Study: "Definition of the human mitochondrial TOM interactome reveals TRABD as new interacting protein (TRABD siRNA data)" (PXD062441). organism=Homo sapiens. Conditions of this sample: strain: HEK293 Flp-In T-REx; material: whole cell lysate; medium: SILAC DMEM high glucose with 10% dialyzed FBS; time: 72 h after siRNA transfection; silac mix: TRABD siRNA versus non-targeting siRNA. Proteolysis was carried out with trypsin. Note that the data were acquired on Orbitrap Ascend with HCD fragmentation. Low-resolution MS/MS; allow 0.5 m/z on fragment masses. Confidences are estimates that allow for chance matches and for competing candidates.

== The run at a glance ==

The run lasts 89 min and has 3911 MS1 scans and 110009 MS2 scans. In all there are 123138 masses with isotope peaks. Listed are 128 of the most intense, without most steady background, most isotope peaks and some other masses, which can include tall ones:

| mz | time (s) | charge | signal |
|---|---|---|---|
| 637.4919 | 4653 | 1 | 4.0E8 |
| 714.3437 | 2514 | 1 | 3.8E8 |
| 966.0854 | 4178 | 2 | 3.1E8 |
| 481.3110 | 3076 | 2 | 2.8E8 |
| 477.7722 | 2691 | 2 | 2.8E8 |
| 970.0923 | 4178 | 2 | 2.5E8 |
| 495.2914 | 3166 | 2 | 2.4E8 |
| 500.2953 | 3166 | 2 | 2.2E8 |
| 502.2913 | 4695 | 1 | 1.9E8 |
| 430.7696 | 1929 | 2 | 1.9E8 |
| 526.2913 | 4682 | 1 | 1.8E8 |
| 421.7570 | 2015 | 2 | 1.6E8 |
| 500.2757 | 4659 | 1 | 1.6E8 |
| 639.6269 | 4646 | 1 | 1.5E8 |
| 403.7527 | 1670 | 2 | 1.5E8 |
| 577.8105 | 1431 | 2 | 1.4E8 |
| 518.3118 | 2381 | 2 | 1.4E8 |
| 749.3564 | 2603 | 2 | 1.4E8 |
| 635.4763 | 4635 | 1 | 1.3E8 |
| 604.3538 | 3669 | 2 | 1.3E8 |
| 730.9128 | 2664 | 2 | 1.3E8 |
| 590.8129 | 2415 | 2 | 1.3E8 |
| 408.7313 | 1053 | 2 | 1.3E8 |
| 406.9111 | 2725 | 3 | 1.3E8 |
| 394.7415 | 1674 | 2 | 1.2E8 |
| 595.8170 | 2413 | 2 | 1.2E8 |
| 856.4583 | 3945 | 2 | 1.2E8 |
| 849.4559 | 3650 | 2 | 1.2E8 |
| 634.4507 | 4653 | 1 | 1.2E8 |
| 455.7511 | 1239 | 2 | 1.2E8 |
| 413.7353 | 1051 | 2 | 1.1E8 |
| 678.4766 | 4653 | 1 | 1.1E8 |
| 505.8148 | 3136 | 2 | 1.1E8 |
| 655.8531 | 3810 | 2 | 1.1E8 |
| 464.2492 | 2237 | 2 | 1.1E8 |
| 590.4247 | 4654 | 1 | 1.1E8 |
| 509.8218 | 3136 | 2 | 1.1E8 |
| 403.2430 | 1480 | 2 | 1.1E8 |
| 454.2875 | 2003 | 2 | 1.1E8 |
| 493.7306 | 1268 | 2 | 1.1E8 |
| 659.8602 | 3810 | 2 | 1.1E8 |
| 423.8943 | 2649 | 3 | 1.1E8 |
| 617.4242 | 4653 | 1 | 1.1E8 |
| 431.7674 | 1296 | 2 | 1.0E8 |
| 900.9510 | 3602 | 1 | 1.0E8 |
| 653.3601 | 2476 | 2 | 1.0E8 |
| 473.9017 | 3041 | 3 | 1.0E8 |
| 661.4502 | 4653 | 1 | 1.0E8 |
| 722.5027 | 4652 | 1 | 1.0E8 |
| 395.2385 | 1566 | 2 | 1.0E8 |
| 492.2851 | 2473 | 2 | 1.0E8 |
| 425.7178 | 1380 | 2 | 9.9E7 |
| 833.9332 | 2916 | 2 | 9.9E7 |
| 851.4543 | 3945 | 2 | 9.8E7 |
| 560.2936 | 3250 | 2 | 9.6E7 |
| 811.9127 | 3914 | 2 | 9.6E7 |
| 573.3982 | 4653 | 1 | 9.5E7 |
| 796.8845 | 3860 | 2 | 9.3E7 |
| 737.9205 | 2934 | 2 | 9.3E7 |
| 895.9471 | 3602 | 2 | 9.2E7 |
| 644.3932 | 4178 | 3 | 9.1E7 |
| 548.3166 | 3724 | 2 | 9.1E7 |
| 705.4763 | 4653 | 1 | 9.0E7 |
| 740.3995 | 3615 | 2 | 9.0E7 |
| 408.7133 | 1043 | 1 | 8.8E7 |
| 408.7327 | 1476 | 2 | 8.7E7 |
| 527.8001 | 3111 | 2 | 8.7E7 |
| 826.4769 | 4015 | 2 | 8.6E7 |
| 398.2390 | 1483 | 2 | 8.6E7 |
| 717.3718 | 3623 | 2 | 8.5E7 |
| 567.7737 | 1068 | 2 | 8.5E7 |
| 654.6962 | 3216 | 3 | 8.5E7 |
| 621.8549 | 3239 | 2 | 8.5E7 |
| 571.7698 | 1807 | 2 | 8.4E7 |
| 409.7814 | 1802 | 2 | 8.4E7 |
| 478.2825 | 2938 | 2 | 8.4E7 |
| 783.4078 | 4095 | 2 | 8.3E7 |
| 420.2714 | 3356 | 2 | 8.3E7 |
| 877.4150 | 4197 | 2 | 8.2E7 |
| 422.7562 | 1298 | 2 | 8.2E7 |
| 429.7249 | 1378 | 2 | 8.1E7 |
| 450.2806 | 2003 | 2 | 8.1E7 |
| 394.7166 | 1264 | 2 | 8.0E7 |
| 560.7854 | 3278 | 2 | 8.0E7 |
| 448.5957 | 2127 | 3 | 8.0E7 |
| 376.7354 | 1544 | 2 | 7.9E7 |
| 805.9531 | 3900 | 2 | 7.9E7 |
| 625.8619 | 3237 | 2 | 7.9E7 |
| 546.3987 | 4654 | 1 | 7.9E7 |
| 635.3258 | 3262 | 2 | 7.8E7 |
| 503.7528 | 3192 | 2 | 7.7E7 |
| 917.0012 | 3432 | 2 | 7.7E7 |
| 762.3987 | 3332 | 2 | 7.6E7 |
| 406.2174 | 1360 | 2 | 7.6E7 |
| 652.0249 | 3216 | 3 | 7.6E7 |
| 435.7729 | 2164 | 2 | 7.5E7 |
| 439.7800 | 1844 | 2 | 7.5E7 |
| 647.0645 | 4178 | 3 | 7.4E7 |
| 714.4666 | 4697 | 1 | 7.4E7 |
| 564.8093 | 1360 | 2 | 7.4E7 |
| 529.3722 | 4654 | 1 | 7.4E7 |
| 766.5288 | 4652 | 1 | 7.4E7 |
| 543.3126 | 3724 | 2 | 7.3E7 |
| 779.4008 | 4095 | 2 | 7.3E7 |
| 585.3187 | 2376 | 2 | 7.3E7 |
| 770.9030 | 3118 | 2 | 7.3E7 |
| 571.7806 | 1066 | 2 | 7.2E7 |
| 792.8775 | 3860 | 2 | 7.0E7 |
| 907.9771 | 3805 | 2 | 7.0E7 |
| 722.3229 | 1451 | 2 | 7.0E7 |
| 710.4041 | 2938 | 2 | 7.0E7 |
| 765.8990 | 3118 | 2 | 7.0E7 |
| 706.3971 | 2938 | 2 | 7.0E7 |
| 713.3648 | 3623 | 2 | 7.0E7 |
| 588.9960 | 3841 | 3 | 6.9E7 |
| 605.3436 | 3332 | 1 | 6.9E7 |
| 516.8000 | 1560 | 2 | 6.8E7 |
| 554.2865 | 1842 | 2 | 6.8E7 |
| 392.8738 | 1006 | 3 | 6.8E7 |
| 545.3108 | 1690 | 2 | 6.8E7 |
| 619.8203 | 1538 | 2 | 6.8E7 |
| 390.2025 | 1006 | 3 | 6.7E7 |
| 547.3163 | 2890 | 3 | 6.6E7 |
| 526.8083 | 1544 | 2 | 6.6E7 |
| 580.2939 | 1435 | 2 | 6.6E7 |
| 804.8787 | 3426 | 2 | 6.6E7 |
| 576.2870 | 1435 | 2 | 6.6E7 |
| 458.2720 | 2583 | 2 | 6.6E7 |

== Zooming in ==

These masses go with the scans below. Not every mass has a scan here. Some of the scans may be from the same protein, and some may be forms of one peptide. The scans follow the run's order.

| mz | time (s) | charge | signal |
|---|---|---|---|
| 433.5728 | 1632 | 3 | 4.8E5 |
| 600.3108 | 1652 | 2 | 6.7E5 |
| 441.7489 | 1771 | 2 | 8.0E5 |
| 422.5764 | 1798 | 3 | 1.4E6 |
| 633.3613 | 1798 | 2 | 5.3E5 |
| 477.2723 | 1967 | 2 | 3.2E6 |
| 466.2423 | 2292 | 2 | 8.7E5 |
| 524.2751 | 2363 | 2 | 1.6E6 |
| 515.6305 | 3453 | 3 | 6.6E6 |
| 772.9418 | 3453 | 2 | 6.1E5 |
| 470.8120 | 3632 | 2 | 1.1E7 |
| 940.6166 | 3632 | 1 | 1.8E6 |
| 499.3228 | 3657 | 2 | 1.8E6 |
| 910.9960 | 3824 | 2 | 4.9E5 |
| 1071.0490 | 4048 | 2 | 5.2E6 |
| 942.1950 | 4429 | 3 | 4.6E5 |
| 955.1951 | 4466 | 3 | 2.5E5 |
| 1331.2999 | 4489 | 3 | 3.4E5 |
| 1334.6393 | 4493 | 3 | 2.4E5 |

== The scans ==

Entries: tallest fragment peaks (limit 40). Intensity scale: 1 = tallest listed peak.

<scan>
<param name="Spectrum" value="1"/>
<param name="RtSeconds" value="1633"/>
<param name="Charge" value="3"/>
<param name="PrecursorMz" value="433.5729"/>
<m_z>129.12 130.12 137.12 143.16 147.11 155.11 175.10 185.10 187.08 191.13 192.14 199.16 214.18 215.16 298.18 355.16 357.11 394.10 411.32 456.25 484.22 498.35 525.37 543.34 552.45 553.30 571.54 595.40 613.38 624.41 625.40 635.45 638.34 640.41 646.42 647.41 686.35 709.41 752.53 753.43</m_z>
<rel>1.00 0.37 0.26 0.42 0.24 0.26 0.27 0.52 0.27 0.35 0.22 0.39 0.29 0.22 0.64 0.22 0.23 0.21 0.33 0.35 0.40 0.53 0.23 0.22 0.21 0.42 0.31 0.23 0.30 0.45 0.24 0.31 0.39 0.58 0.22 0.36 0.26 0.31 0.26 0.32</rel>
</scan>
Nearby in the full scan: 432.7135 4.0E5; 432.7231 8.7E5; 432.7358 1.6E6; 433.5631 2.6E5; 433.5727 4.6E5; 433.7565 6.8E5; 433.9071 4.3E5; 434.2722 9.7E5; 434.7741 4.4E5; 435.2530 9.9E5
Proposed peptide: VGGTGGAVSELVPR
Probability correct: 0.55
From: Protocadherin alpha-5 (PCDHA5, Q9Y5H7) (or a close relative), if the peptide is right
Annotated peaks: a2 (129.12), y1 (175.10), b3 (214.18), y4 (484.22), y11++ (543.34), y5-H2O (595.40), y5 (613.38), b9 (686.35)

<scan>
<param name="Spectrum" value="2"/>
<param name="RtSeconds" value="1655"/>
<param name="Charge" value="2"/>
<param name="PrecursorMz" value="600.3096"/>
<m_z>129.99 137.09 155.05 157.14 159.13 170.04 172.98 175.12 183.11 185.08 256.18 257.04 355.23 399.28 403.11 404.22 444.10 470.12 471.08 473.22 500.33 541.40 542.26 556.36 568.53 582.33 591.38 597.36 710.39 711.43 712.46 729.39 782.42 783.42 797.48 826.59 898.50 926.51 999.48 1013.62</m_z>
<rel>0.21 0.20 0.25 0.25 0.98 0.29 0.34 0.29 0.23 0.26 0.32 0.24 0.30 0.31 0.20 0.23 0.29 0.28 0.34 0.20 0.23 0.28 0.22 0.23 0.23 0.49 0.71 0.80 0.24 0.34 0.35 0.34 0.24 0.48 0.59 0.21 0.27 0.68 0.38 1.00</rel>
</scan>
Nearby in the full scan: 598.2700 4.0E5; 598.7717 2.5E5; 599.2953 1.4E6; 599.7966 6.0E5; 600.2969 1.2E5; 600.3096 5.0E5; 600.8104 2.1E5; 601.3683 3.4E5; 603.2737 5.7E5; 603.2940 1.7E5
Proposed peptide: WSETQNVVTK(+8)
Probability correct: 0.99
From: Coiled-coil domain-containing protein 43 (CCDC43, Q96MW1)
Annotated peaks: y1-H2O (137.09), y1 (155.05), y2 (256.18), y3 (355.23), y7++ (399.28), b3 (403.11), y5 (568.53), p-H2O++ (591.38), y7 (797.48), y8 (926.51), y9 (1013.62)

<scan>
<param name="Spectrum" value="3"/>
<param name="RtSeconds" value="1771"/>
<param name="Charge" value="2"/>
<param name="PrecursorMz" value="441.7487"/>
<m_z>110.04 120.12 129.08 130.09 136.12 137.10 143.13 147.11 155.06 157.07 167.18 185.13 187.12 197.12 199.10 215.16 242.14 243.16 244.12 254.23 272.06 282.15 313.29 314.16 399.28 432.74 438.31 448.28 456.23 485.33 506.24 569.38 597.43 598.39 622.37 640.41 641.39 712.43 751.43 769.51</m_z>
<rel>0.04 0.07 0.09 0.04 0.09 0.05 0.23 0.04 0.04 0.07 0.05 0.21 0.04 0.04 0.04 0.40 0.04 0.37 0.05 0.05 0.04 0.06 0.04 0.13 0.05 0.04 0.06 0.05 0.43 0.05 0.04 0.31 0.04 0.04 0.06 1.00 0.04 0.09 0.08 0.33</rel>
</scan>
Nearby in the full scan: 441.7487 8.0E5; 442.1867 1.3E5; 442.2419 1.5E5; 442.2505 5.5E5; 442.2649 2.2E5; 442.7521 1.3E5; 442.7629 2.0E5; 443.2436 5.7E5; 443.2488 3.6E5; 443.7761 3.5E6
Proposed peptide: IEALPPDK
Probability correct: 0.55
Could also be: LEALGVDR(+10) (0.35)
The fragments do not clearly separate these candidates.
Annotated peaks (top candidate): y1-H2O (129.08), y1 (147.11), a2 (215.16), b2 (243.16), b3 (314.16), a4 (399.28), p-H2O++ (432.74), y4-H2O (438.31), y4 (456.23), b5-H2O (506.24), y5 (569.38), y6-H2O (622.37), y6 (640.41), y6 iso1 (641.39), y7-H2O (751.43), y7 (769.51)

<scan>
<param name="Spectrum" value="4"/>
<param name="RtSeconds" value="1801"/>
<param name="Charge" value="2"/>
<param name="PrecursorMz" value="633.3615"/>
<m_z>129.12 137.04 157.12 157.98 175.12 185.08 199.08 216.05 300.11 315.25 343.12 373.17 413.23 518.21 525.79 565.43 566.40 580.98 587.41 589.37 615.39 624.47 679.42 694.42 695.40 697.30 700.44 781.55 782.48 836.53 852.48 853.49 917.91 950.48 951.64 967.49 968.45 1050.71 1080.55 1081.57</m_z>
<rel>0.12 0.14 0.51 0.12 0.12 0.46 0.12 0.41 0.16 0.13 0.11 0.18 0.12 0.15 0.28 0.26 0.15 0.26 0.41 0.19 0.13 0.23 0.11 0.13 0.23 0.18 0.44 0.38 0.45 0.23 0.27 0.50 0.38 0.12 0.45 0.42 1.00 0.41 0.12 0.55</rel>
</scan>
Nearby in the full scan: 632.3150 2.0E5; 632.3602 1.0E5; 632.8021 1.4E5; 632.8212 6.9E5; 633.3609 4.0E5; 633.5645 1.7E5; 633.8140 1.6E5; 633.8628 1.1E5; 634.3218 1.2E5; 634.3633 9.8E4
Proposed peptide: SQVDK(+8)LTLTSR(+10)
Probability correct: 0.99
From: Ornithine aminotransferase, mitochondrial (OAT, P04181)
Annotated peaks: y1 (185.08), b2-NH3 (199.08), b2 (216.05), b3 (315.25), y3 (373.17), b4-NH3 (413.23), y9++ (525.79), y10-H2O++ (580.98), y5 (587.41), p-H2O++ (624.47), b6 (679.42), y6 (700.44), y7 (836.53), y8 (951.64), y9 (1050.71), b10 (1081.57)

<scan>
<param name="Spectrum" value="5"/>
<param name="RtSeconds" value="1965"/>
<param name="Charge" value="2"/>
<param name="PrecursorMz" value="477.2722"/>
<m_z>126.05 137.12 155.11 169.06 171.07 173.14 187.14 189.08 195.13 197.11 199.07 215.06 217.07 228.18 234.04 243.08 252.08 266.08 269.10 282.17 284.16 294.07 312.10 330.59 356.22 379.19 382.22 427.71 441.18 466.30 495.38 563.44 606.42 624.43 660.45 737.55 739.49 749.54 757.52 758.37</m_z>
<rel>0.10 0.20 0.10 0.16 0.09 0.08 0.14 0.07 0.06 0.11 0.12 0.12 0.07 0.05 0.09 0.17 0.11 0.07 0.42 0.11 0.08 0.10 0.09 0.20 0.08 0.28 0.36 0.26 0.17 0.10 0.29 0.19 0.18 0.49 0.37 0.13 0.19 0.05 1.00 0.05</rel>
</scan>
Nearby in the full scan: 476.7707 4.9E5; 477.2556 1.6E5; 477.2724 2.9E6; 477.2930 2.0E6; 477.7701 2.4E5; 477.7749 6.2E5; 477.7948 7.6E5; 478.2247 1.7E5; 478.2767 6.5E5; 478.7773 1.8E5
Proposed peptide: ESIEIINK(+8)
Probability correct: 0.99
From: Ornithine aminotransferase, mitochondrial (OAT, P04181)
Annotated peaks: y1-H2O (137.12), y1 (155.11), a2 (189.08), b2-H2O (199.07), b2 (217.07), y2-NH3 (252.08), y2 (269.10), b3-H2O (312.10), y3 (382.22), b4-H2O (441.18), y4 (495.38), y5-H2O (606.42), y5 (624.43), y6 (737.55)

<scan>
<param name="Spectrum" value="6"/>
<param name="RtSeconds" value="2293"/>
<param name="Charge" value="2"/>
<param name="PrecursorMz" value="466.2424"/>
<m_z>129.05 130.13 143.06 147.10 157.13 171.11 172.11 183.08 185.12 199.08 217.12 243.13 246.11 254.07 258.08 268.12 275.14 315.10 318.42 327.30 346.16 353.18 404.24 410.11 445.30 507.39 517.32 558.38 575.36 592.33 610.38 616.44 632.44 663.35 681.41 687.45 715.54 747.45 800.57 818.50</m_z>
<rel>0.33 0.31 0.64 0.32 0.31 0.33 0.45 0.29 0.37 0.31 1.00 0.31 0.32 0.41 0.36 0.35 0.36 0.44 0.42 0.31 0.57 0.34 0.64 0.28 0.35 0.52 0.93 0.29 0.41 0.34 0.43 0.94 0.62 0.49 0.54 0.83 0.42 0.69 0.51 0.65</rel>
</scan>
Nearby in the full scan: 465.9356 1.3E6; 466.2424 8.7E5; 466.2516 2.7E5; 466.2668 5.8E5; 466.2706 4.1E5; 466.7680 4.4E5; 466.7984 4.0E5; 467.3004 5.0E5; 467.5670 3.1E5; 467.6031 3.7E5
Proposed peptide: IADFGLC(cam)K(+8)
Probability correct: 0.99
From: Serine/threonine-protein kinase N1 (PKN1, Q16512) (or a close relative)
Annotated peaks: a2 (157.13), b2 (185.12), y2 (315.10), y7++ (410.11), y5 (632.44), y6 (747.45), y7 (818.50)

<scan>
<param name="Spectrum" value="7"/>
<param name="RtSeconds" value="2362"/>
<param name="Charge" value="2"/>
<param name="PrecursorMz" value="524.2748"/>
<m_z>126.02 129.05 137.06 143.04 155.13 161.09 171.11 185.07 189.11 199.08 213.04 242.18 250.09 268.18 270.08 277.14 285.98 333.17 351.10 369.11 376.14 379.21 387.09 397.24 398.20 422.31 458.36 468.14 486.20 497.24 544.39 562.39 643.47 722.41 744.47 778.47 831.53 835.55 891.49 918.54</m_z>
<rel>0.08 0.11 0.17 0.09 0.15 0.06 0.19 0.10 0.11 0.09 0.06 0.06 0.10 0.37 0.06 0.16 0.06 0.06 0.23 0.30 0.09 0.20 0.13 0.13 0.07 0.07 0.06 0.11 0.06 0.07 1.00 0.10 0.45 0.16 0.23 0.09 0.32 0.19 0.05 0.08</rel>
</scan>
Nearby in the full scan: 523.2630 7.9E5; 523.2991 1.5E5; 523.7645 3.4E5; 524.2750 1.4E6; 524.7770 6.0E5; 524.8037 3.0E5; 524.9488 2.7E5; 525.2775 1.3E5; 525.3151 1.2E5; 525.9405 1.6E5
Proposed peptide: ESSTVFELK(+8)
Probability correct: 0.99
From: Elongin-B (ELOB, Q15370)
Annotated peaks: y1-H2O (137.06), y1 (155.13), a2 (189.11), b2-H2O (199.08), y2 (268.18), y3-H2O (379.21), b4-H2O (387.09), y3 (397.24), b5-H2O (486.20), y4 (544.39), y5 (643.47), y6 (744.47), y7 (831.53), y8 (918.54)

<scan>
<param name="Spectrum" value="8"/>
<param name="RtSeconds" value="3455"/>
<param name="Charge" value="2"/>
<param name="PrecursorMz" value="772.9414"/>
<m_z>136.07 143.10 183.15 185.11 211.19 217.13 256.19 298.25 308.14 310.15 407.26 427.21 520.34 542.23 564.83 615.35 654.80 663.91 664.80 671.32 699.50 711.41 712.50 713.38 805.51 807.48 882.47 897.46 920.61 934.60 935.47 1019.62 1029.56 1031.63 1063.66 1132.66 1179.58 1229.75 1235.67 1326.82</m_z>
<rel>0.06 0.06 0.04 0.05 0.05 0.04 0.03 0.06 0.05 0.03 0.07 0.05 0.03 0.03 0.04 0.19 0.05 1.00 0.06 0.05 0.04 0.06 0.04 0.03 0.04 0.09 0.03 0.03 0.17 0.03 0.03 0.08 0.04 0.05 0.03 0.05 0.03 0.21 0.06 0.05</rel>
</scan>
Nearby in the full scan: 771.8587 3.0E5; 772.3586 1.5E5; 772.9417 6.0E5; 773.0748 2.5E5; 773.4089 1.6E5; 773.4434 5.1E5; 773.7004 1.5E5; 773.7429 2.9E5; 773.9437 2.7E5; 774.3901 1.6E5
Proposed peptide: FAPPLVIK(+8)EDELR(+10)
Probability correct: 0.99
From: Ornithine aminotransferase, mitochondrial (OAT, P04181)
Annotated peaks: y1 (185.11), y3 (427.21), y4 (542.23), y10++ (615.35), y11++ (663.91), y5 (671.32), y12++ (699.50), y6 (807.48), y7 (920.61), y8 (1019.62), y9 (1132.66), y10 (1229.75), y11 (1326.82)

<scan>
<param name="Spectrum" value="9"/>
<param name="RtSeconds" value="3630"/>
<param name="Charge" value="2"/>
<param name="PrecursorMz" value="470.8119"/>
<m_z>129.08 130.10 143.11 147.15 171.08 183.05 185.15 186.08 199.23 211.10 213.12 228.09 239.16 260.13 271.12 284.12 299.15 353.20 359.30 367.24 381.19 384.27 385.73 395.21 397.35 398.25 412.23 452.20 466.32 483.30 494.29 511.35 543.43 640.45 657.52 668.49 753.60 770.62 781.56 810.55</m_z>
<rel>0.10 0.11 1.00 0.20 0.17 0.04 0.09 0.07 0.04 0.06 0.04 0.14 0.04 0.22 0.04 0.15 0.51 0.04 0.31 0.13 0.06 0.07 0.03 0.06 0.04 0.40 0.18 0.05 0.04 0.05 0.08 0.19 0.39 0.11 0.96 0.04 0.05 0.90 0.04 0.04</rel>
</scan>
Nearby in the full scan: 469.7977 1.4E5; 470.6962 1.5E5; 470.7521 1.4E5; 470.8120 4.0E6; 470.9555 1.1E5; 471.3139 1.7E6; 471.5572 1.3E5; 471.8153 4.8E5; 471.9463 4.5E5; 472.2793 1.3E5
Proposed peptide: GLLNAIVIK
Probability correct: 0.98
From: Ornithine aminotransferase, mitochondrial (OAT, P04181)
Annotated peaks: y1-H2O (129.08), y1-NH3 (130.10), a2 (143.11), y1 (147.15), b2 (171.08), y2 (260.13), b3 (284.12), y3 (359.30), b4-NH3 (381.19), y7++ (385.73), b4 (398.25), b5-NH3 (452.20), y5 (543.43), y6-NH3 (640.45), y6 (657.52), y7-NH3 (753.60), y7 (770.62)

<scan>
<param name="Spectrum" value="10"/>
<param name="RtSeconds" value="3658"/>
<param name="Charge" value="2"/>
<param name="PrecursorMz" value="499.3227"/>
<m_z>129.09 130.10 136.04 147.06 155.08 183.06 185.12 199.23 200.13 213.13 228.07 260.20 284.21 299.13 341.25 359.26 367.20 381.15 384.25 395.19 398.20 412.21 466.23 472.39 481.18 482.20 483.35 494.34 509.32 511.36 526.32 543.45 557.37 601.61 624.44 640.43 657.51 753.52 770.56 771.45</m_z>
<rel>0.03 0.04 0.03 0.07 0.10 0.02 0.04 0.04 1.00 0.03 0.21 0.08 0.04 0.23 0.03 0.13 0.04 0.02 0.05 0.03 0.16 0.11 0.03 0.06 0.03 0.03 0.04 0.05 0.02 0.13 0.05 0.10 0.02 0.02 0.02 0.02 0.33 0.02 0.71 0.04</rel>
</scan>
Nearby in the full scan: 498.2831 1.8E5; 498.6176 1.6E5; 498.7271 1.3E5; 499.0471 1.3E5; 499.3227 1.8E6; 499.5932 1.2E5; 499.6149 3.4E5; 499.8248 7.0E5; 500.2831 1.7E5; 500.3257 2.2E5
Compared with scan 9, this peptide measures about 57.02 Da heavier. The peaks in common include that scan's y1, y2, y3, y5, y6 and y7. Moved by the same mass: scan 9's b2 to 228.07.
Proposed peptide: (cam)-GLLNAIVIK
Probability correct: 0.65
From: Ornithine aminotransferase, mitochondrial (OAT, P04181), if the peptide is right
Annotated peaks: y1-H2O (129.09), y1-NH3 (130.10), y1 (147.06), a2 (200.13), b2 (228.07), y2 (260.20), y3 (359.26), y4 (472.39), b5-NH3 (509.32), b5 (526.32), y5 (543.45), y6-NH3 (640.43), y6 (657.51), y7-NH3 (753.52), y7 (770.56), y7 iso1 (771.45)

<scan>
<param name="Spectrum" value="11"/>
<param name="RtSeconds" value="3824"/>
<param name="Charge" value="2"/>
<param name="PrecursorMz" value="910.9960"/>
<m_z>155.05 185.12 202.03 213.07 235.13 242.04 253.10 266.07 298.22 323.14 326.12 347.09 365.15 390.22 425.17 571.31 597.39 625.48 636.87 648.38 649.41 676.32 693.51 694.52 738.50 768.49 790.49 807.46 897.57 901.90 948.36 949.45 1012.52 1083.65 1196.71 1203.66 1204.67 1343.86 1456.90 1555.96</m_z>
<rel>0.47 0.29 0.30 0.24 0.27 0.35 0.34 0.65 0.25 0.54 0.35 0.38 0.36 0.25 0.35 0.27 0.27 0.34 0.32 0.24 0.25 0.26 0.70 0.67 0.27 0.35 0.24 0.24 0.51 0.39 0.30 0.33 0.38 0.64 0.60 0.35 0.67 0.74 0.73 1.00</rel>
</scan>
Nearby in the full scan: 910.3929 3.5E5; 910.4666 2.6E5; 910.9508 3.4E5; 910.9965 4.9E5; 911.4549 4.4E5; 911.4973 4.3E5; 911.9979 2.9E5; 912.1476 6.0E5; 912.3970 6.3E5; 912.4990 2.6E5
Proposed peptide: HQVLFIADEIQTGLAR(+10)
Probability correct: 0.99
From: Ornithine aminotransferase, mitochondrial (OAT, P04181)
Annotated peaks: y1 (185.12), b2 (266.07), b3 (365.15), a5 (597.39), b5 (625.48), b6 (738.50), y7 (768.49), y8 (897.57), p-H2O++ (901.90), y9 (1012.52), y10 (1083.65), y11 (1196.71), y12 (1343.86), y13 (1456.90), y14 (1555.96)

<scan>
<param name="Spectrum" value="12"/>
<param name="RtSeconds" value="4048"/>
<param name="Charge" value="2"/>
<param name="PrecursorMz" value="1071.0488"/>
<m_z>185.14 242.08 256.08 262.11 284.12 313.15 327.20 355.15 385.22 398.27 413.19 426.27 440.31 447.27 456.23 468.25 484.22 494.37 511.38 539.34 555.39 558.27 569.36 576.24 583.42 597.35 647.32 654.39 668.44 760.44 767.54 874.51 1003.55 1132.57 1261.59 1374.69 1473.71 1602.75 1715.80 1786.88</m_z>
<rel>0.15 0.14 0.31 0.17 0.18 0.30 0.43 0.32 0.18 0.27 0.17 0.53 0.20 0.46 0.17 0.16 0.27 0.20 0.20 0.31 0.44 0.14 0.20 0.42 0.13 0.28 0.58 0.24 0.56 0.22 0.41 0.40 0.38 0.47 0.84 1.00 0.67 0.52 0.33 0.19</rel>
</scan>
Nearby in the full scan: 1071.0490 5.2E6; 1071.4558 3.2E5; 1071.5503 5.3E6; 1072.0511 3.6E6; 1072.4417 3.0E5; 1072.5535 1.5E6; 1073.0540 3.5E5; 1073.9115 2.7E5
Proposed peptide: VAIAALEVLEEENLAENADK
Probability correct: 0.99
From: Ornithine aminotransferase, mitochondrial (OAT, P04181)
Annotated peaks: y2 (262.11), b3 (284.12), b4 (355.15), a5 (398.27), b5 (426.27), y4 (447.27), a6 (511.38), b6 (539.34), y5-H2O (558.27), y5 (576.24), y6 (647.32), b7 (668.44), y7 (760.44), b8 (767.54), y8 (874.51), y9 (1003.55), y10 (1132.57), y11 (1261.59), y12 (1374.69), y13 (1473.71), y14 (1602.75), y15 (1715.80), y16 (1786.88)

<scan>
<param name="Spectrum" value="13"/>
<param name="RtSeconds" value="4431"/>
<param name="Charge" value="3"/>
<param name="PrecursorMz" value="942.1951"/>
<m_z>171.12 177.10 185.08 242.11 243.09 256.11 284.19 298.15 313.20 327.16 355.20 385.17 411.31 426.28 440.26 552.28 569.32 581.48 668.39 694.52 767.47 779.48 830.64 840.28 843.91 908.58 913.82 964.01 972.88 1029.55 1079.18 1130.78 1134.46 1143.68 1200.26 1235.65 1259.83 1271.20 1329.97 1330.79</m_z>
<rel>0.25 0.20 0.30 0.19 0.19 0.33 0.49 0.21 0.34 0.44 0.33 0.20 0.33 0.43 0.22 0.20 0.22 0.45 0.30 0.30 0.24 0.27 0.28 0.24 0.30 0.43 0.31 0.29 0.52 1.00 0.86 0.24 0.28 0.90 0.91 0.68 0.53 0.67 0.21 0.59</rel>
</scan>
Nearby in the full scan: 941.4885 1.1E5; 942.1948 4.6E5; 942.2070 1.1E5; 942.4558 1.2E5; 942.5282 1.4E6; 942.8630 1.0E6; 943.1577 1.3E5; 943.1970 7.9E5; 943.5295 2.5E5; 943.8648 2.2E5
Relative to scan 12, this peptide measures about 683.48 Da heavier. The peaks in common include that scan's b3, b4, b5, b7 and b8. Shifted by that mass: that scan's y4 to 1130.78 (y10 here), y5 to 1259.83 (y11 here), y6 to 1330.79 (y12 here).
Proposed peptide: VAIAALEVLEEENLAENADK(+8)LGIILR(+10)
Probability correct: 0.99
From: Ornithine aminotransferase, mitochondrial (OAT, P04181)
Annotated peaks: b2 (171.12), y1 (185.08), a3 (256.11), b3 (284.19), y2 (298.15), b4 (355.20), y3 (411.31), b5 (426.28), y5 (581.48), b7 (668.39), y6 (694.52), b8 (767.47), y14++ (779.48), y7 (830.64), y15++ (843.91), y16++ (908.58), y17-H2O++ (964.01), y17++ (972.88), y18++ (1029.55), y19++ (1079.18), y10 (1130.78), y20++ (1143.68), y21++ (1200.26), y22++ (1235.65), y11 (1259.83), y23++ (1271.20), y12 (1330.79)

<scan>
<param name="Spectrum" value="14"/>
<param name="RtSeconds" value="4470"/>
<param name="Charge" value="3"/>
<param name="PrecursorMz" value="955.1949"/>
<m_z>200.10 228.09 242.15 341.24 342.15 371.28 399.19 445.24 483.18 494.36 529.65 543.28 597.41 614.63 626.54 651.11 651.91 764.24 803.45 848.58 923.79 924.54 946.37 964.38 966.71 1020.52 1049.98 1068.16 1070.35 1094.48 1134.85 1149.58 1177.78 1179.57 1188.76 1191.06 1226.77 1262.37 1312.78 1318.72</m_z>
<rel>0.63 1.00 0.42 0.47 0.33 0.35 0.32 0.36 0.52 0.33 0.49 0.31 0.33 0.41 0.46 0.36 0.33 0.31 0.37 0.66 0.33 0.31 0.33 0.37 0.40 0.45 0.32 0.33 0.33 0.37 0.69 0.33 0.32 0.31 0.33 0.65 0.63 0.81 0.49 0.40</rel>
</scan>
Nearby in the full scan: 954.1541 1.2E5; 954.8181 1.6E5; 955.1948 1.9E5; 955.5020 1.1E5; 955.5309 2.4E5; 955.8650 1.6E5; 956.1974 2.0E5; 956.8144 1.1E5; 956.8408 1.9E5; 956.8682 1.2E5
Proposed peptide: no peptide assigned

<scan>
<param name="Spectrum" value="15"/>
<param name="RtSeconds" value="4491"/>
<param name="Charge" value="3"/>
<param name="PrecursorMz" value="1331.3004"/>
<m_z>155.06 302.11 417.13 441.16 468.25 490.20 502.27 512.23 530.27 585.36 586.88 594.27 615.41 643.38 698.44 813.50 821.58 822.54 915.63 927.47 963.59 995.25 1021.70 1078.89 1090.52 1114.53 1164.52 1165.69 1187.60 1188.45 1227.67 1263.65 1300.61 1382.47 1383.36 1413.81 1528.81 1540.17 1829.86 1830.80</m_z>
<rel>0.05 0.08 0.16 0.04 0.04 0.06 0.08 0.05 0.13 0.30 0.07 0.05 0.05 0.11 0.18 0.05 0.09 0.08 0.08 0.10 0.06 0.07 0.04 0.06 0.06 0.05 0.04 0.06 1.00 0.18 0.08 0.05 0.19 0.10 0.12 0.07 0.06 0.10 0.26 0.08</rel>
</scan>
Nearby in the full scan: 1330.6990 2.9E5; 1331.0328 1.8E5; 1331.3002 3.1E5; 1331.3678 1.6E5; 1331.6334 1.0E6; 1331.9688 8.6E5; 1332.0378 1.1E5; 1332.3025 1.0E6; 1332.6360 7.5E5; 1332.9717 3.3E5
Proposed peptide: TLSAISSSTDPTSYDGFGPFMPGFDIIPYNDLPALER
Probability correct: 0.90
From: Ornithine aminotransferase, mitochondrial (OAT, P04181)
Annotated peaks: b3 (302.11), y3 (417.13), b5-H2O (468.25), y5 (585.36), y10++ (594.27), y6 (698.44), y7 (813.50), y16++ (915.63), y8 (927.47), b10 (963.59), y9 (1090.52), y10 (1187.60), y10 iso1 (1188.45), y11 (1300.61), y12 (1413.81), y13 (1528.81), y16 (1829.86), y16 iso1 (1830.80)

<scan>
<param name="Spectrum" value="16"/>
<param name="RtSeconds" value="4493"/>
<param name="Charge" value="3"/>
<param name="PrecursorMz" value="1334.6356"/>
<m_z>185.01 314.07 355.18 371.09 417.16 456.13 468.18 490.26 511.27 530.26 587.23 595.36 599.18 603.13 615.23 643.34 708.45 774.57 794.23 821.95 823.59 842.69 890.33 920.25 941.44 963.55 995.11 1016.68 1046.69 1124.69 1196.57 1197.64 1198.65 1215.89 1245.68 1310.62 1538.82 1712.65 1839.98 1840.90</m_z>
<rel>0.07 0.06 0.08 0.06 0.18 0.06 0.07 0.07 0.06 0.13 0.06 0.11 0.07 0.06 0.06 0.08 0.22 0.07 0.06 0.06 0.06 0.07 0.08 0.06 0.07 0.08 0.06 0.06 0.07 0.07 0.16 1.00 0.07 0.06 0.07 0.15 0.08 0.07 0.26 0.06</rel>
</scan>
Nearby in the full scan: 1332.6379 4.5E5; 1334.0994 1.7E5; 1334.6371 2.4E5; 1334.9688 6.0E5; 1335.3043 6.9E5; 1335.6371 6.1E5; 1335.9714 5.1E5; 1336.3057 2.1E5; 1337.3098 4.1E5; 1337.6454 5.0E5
Against scan 15, the neutral mass is about 10.01 Da heavier. The peaks in common include that scan's b10. Shifted by that mass: that scan's y5 to 595.36, y6 to 708.45, y7 to 823.59, y10 to 1197.64, y11 to 1310.62.
Proposed peptide: TLSAISSSTDPTSYDGFGPFMPGFDIIPYNDLPALER(+10)
Probability correct: 0.90
From: Ornithine aminotransferase, mitochondrial (OAT, P04181)
Annotated peaks: y1 (185.01), y2 (314.07), b4-H2O (355.18), y5 (595.36), b7-NH3 (643.34), y6 (708.45), y7 (823.59), b10 (963.55), b20++ (1016.68), y10 (1197.64), y10 iso1 (1198.65), y11 (1310.62), y13 (1538.82), y16 (1839.98), y16 iso1 (1840.90)

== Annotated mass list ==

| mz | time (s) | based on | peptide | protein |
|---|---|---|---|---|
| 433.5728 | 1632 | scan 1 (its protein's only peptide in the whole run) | VGGTGGAVSELVPR (uncertain) | PCDHA5 (or a close relative), if the peptide is right (rests on one peptide) |
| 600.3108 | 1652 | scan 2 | WSETQNVVTK(+8) | CCDC43 |
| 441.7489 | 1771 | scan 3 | IEALPPDK (uncertain) | - |
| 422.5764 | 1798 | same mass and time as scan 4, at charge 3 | SQVDK(+8)LTLTSR(+10) | OAT |
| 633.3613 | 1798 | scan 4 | SQVDK(+8)LTLTSR(+10) | OAT |
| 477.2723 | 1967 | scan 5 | ESIEIINK(+8) | OAT |
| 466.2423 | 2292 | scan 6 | IADFGLC(cam)K(+8) | PKN1 (or a close relative) |
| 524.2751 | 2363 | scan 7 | ESSTVFELK(+8) | ELOB |
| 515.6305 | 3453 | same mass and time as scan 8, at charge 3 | FAPPLVIK(+8)EDELR(+10) | OAT |
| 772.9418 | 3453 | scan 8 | FAPPLVIK(+8)EDELR(+10) | OAT |
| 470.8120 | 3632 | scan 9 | GLLNAIVIK | OAT |
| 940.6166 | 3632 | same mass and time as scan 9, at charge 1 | GLLNAIVIK | OAT |
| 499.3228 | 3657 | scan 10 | (cam)-GLLNAIVIK (uncertain) | OAT, if the peptide is right |
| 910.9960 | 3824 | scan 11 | HQVLFIADEIQTGLAR(+10) | OAT |
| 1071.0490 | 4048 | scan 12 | VAIAALEVLEEENLAENADK | OAT |
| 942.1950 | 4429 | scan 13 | VAIAALEVLEEENLAENADK(+8)LGIILR(+10) | OAT |
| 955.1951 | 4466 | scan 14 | unlabelled | - |
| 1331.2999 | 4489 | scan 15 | TLSAISSSTDPTSYDGFGPFMPGFDIIPYNDLPALER | OAT |
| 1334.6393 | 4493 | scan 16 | TLSAISSSTDPTSYDGFGPFMPGFDIIPYNDLPALER(+10) | OAT |

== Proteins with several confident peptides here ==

- Scans 4, 5, 8, 9, 11, 12, 13, 15 and 16: 8 peptides of Ornithine aminotransferase, mitochondrial (OAT, P04181). These scans cover residues 103-113, 181-217, 256-271, 332-357, 375-383 and 414-434 of its 439 residues. Scan 10 may belong here too.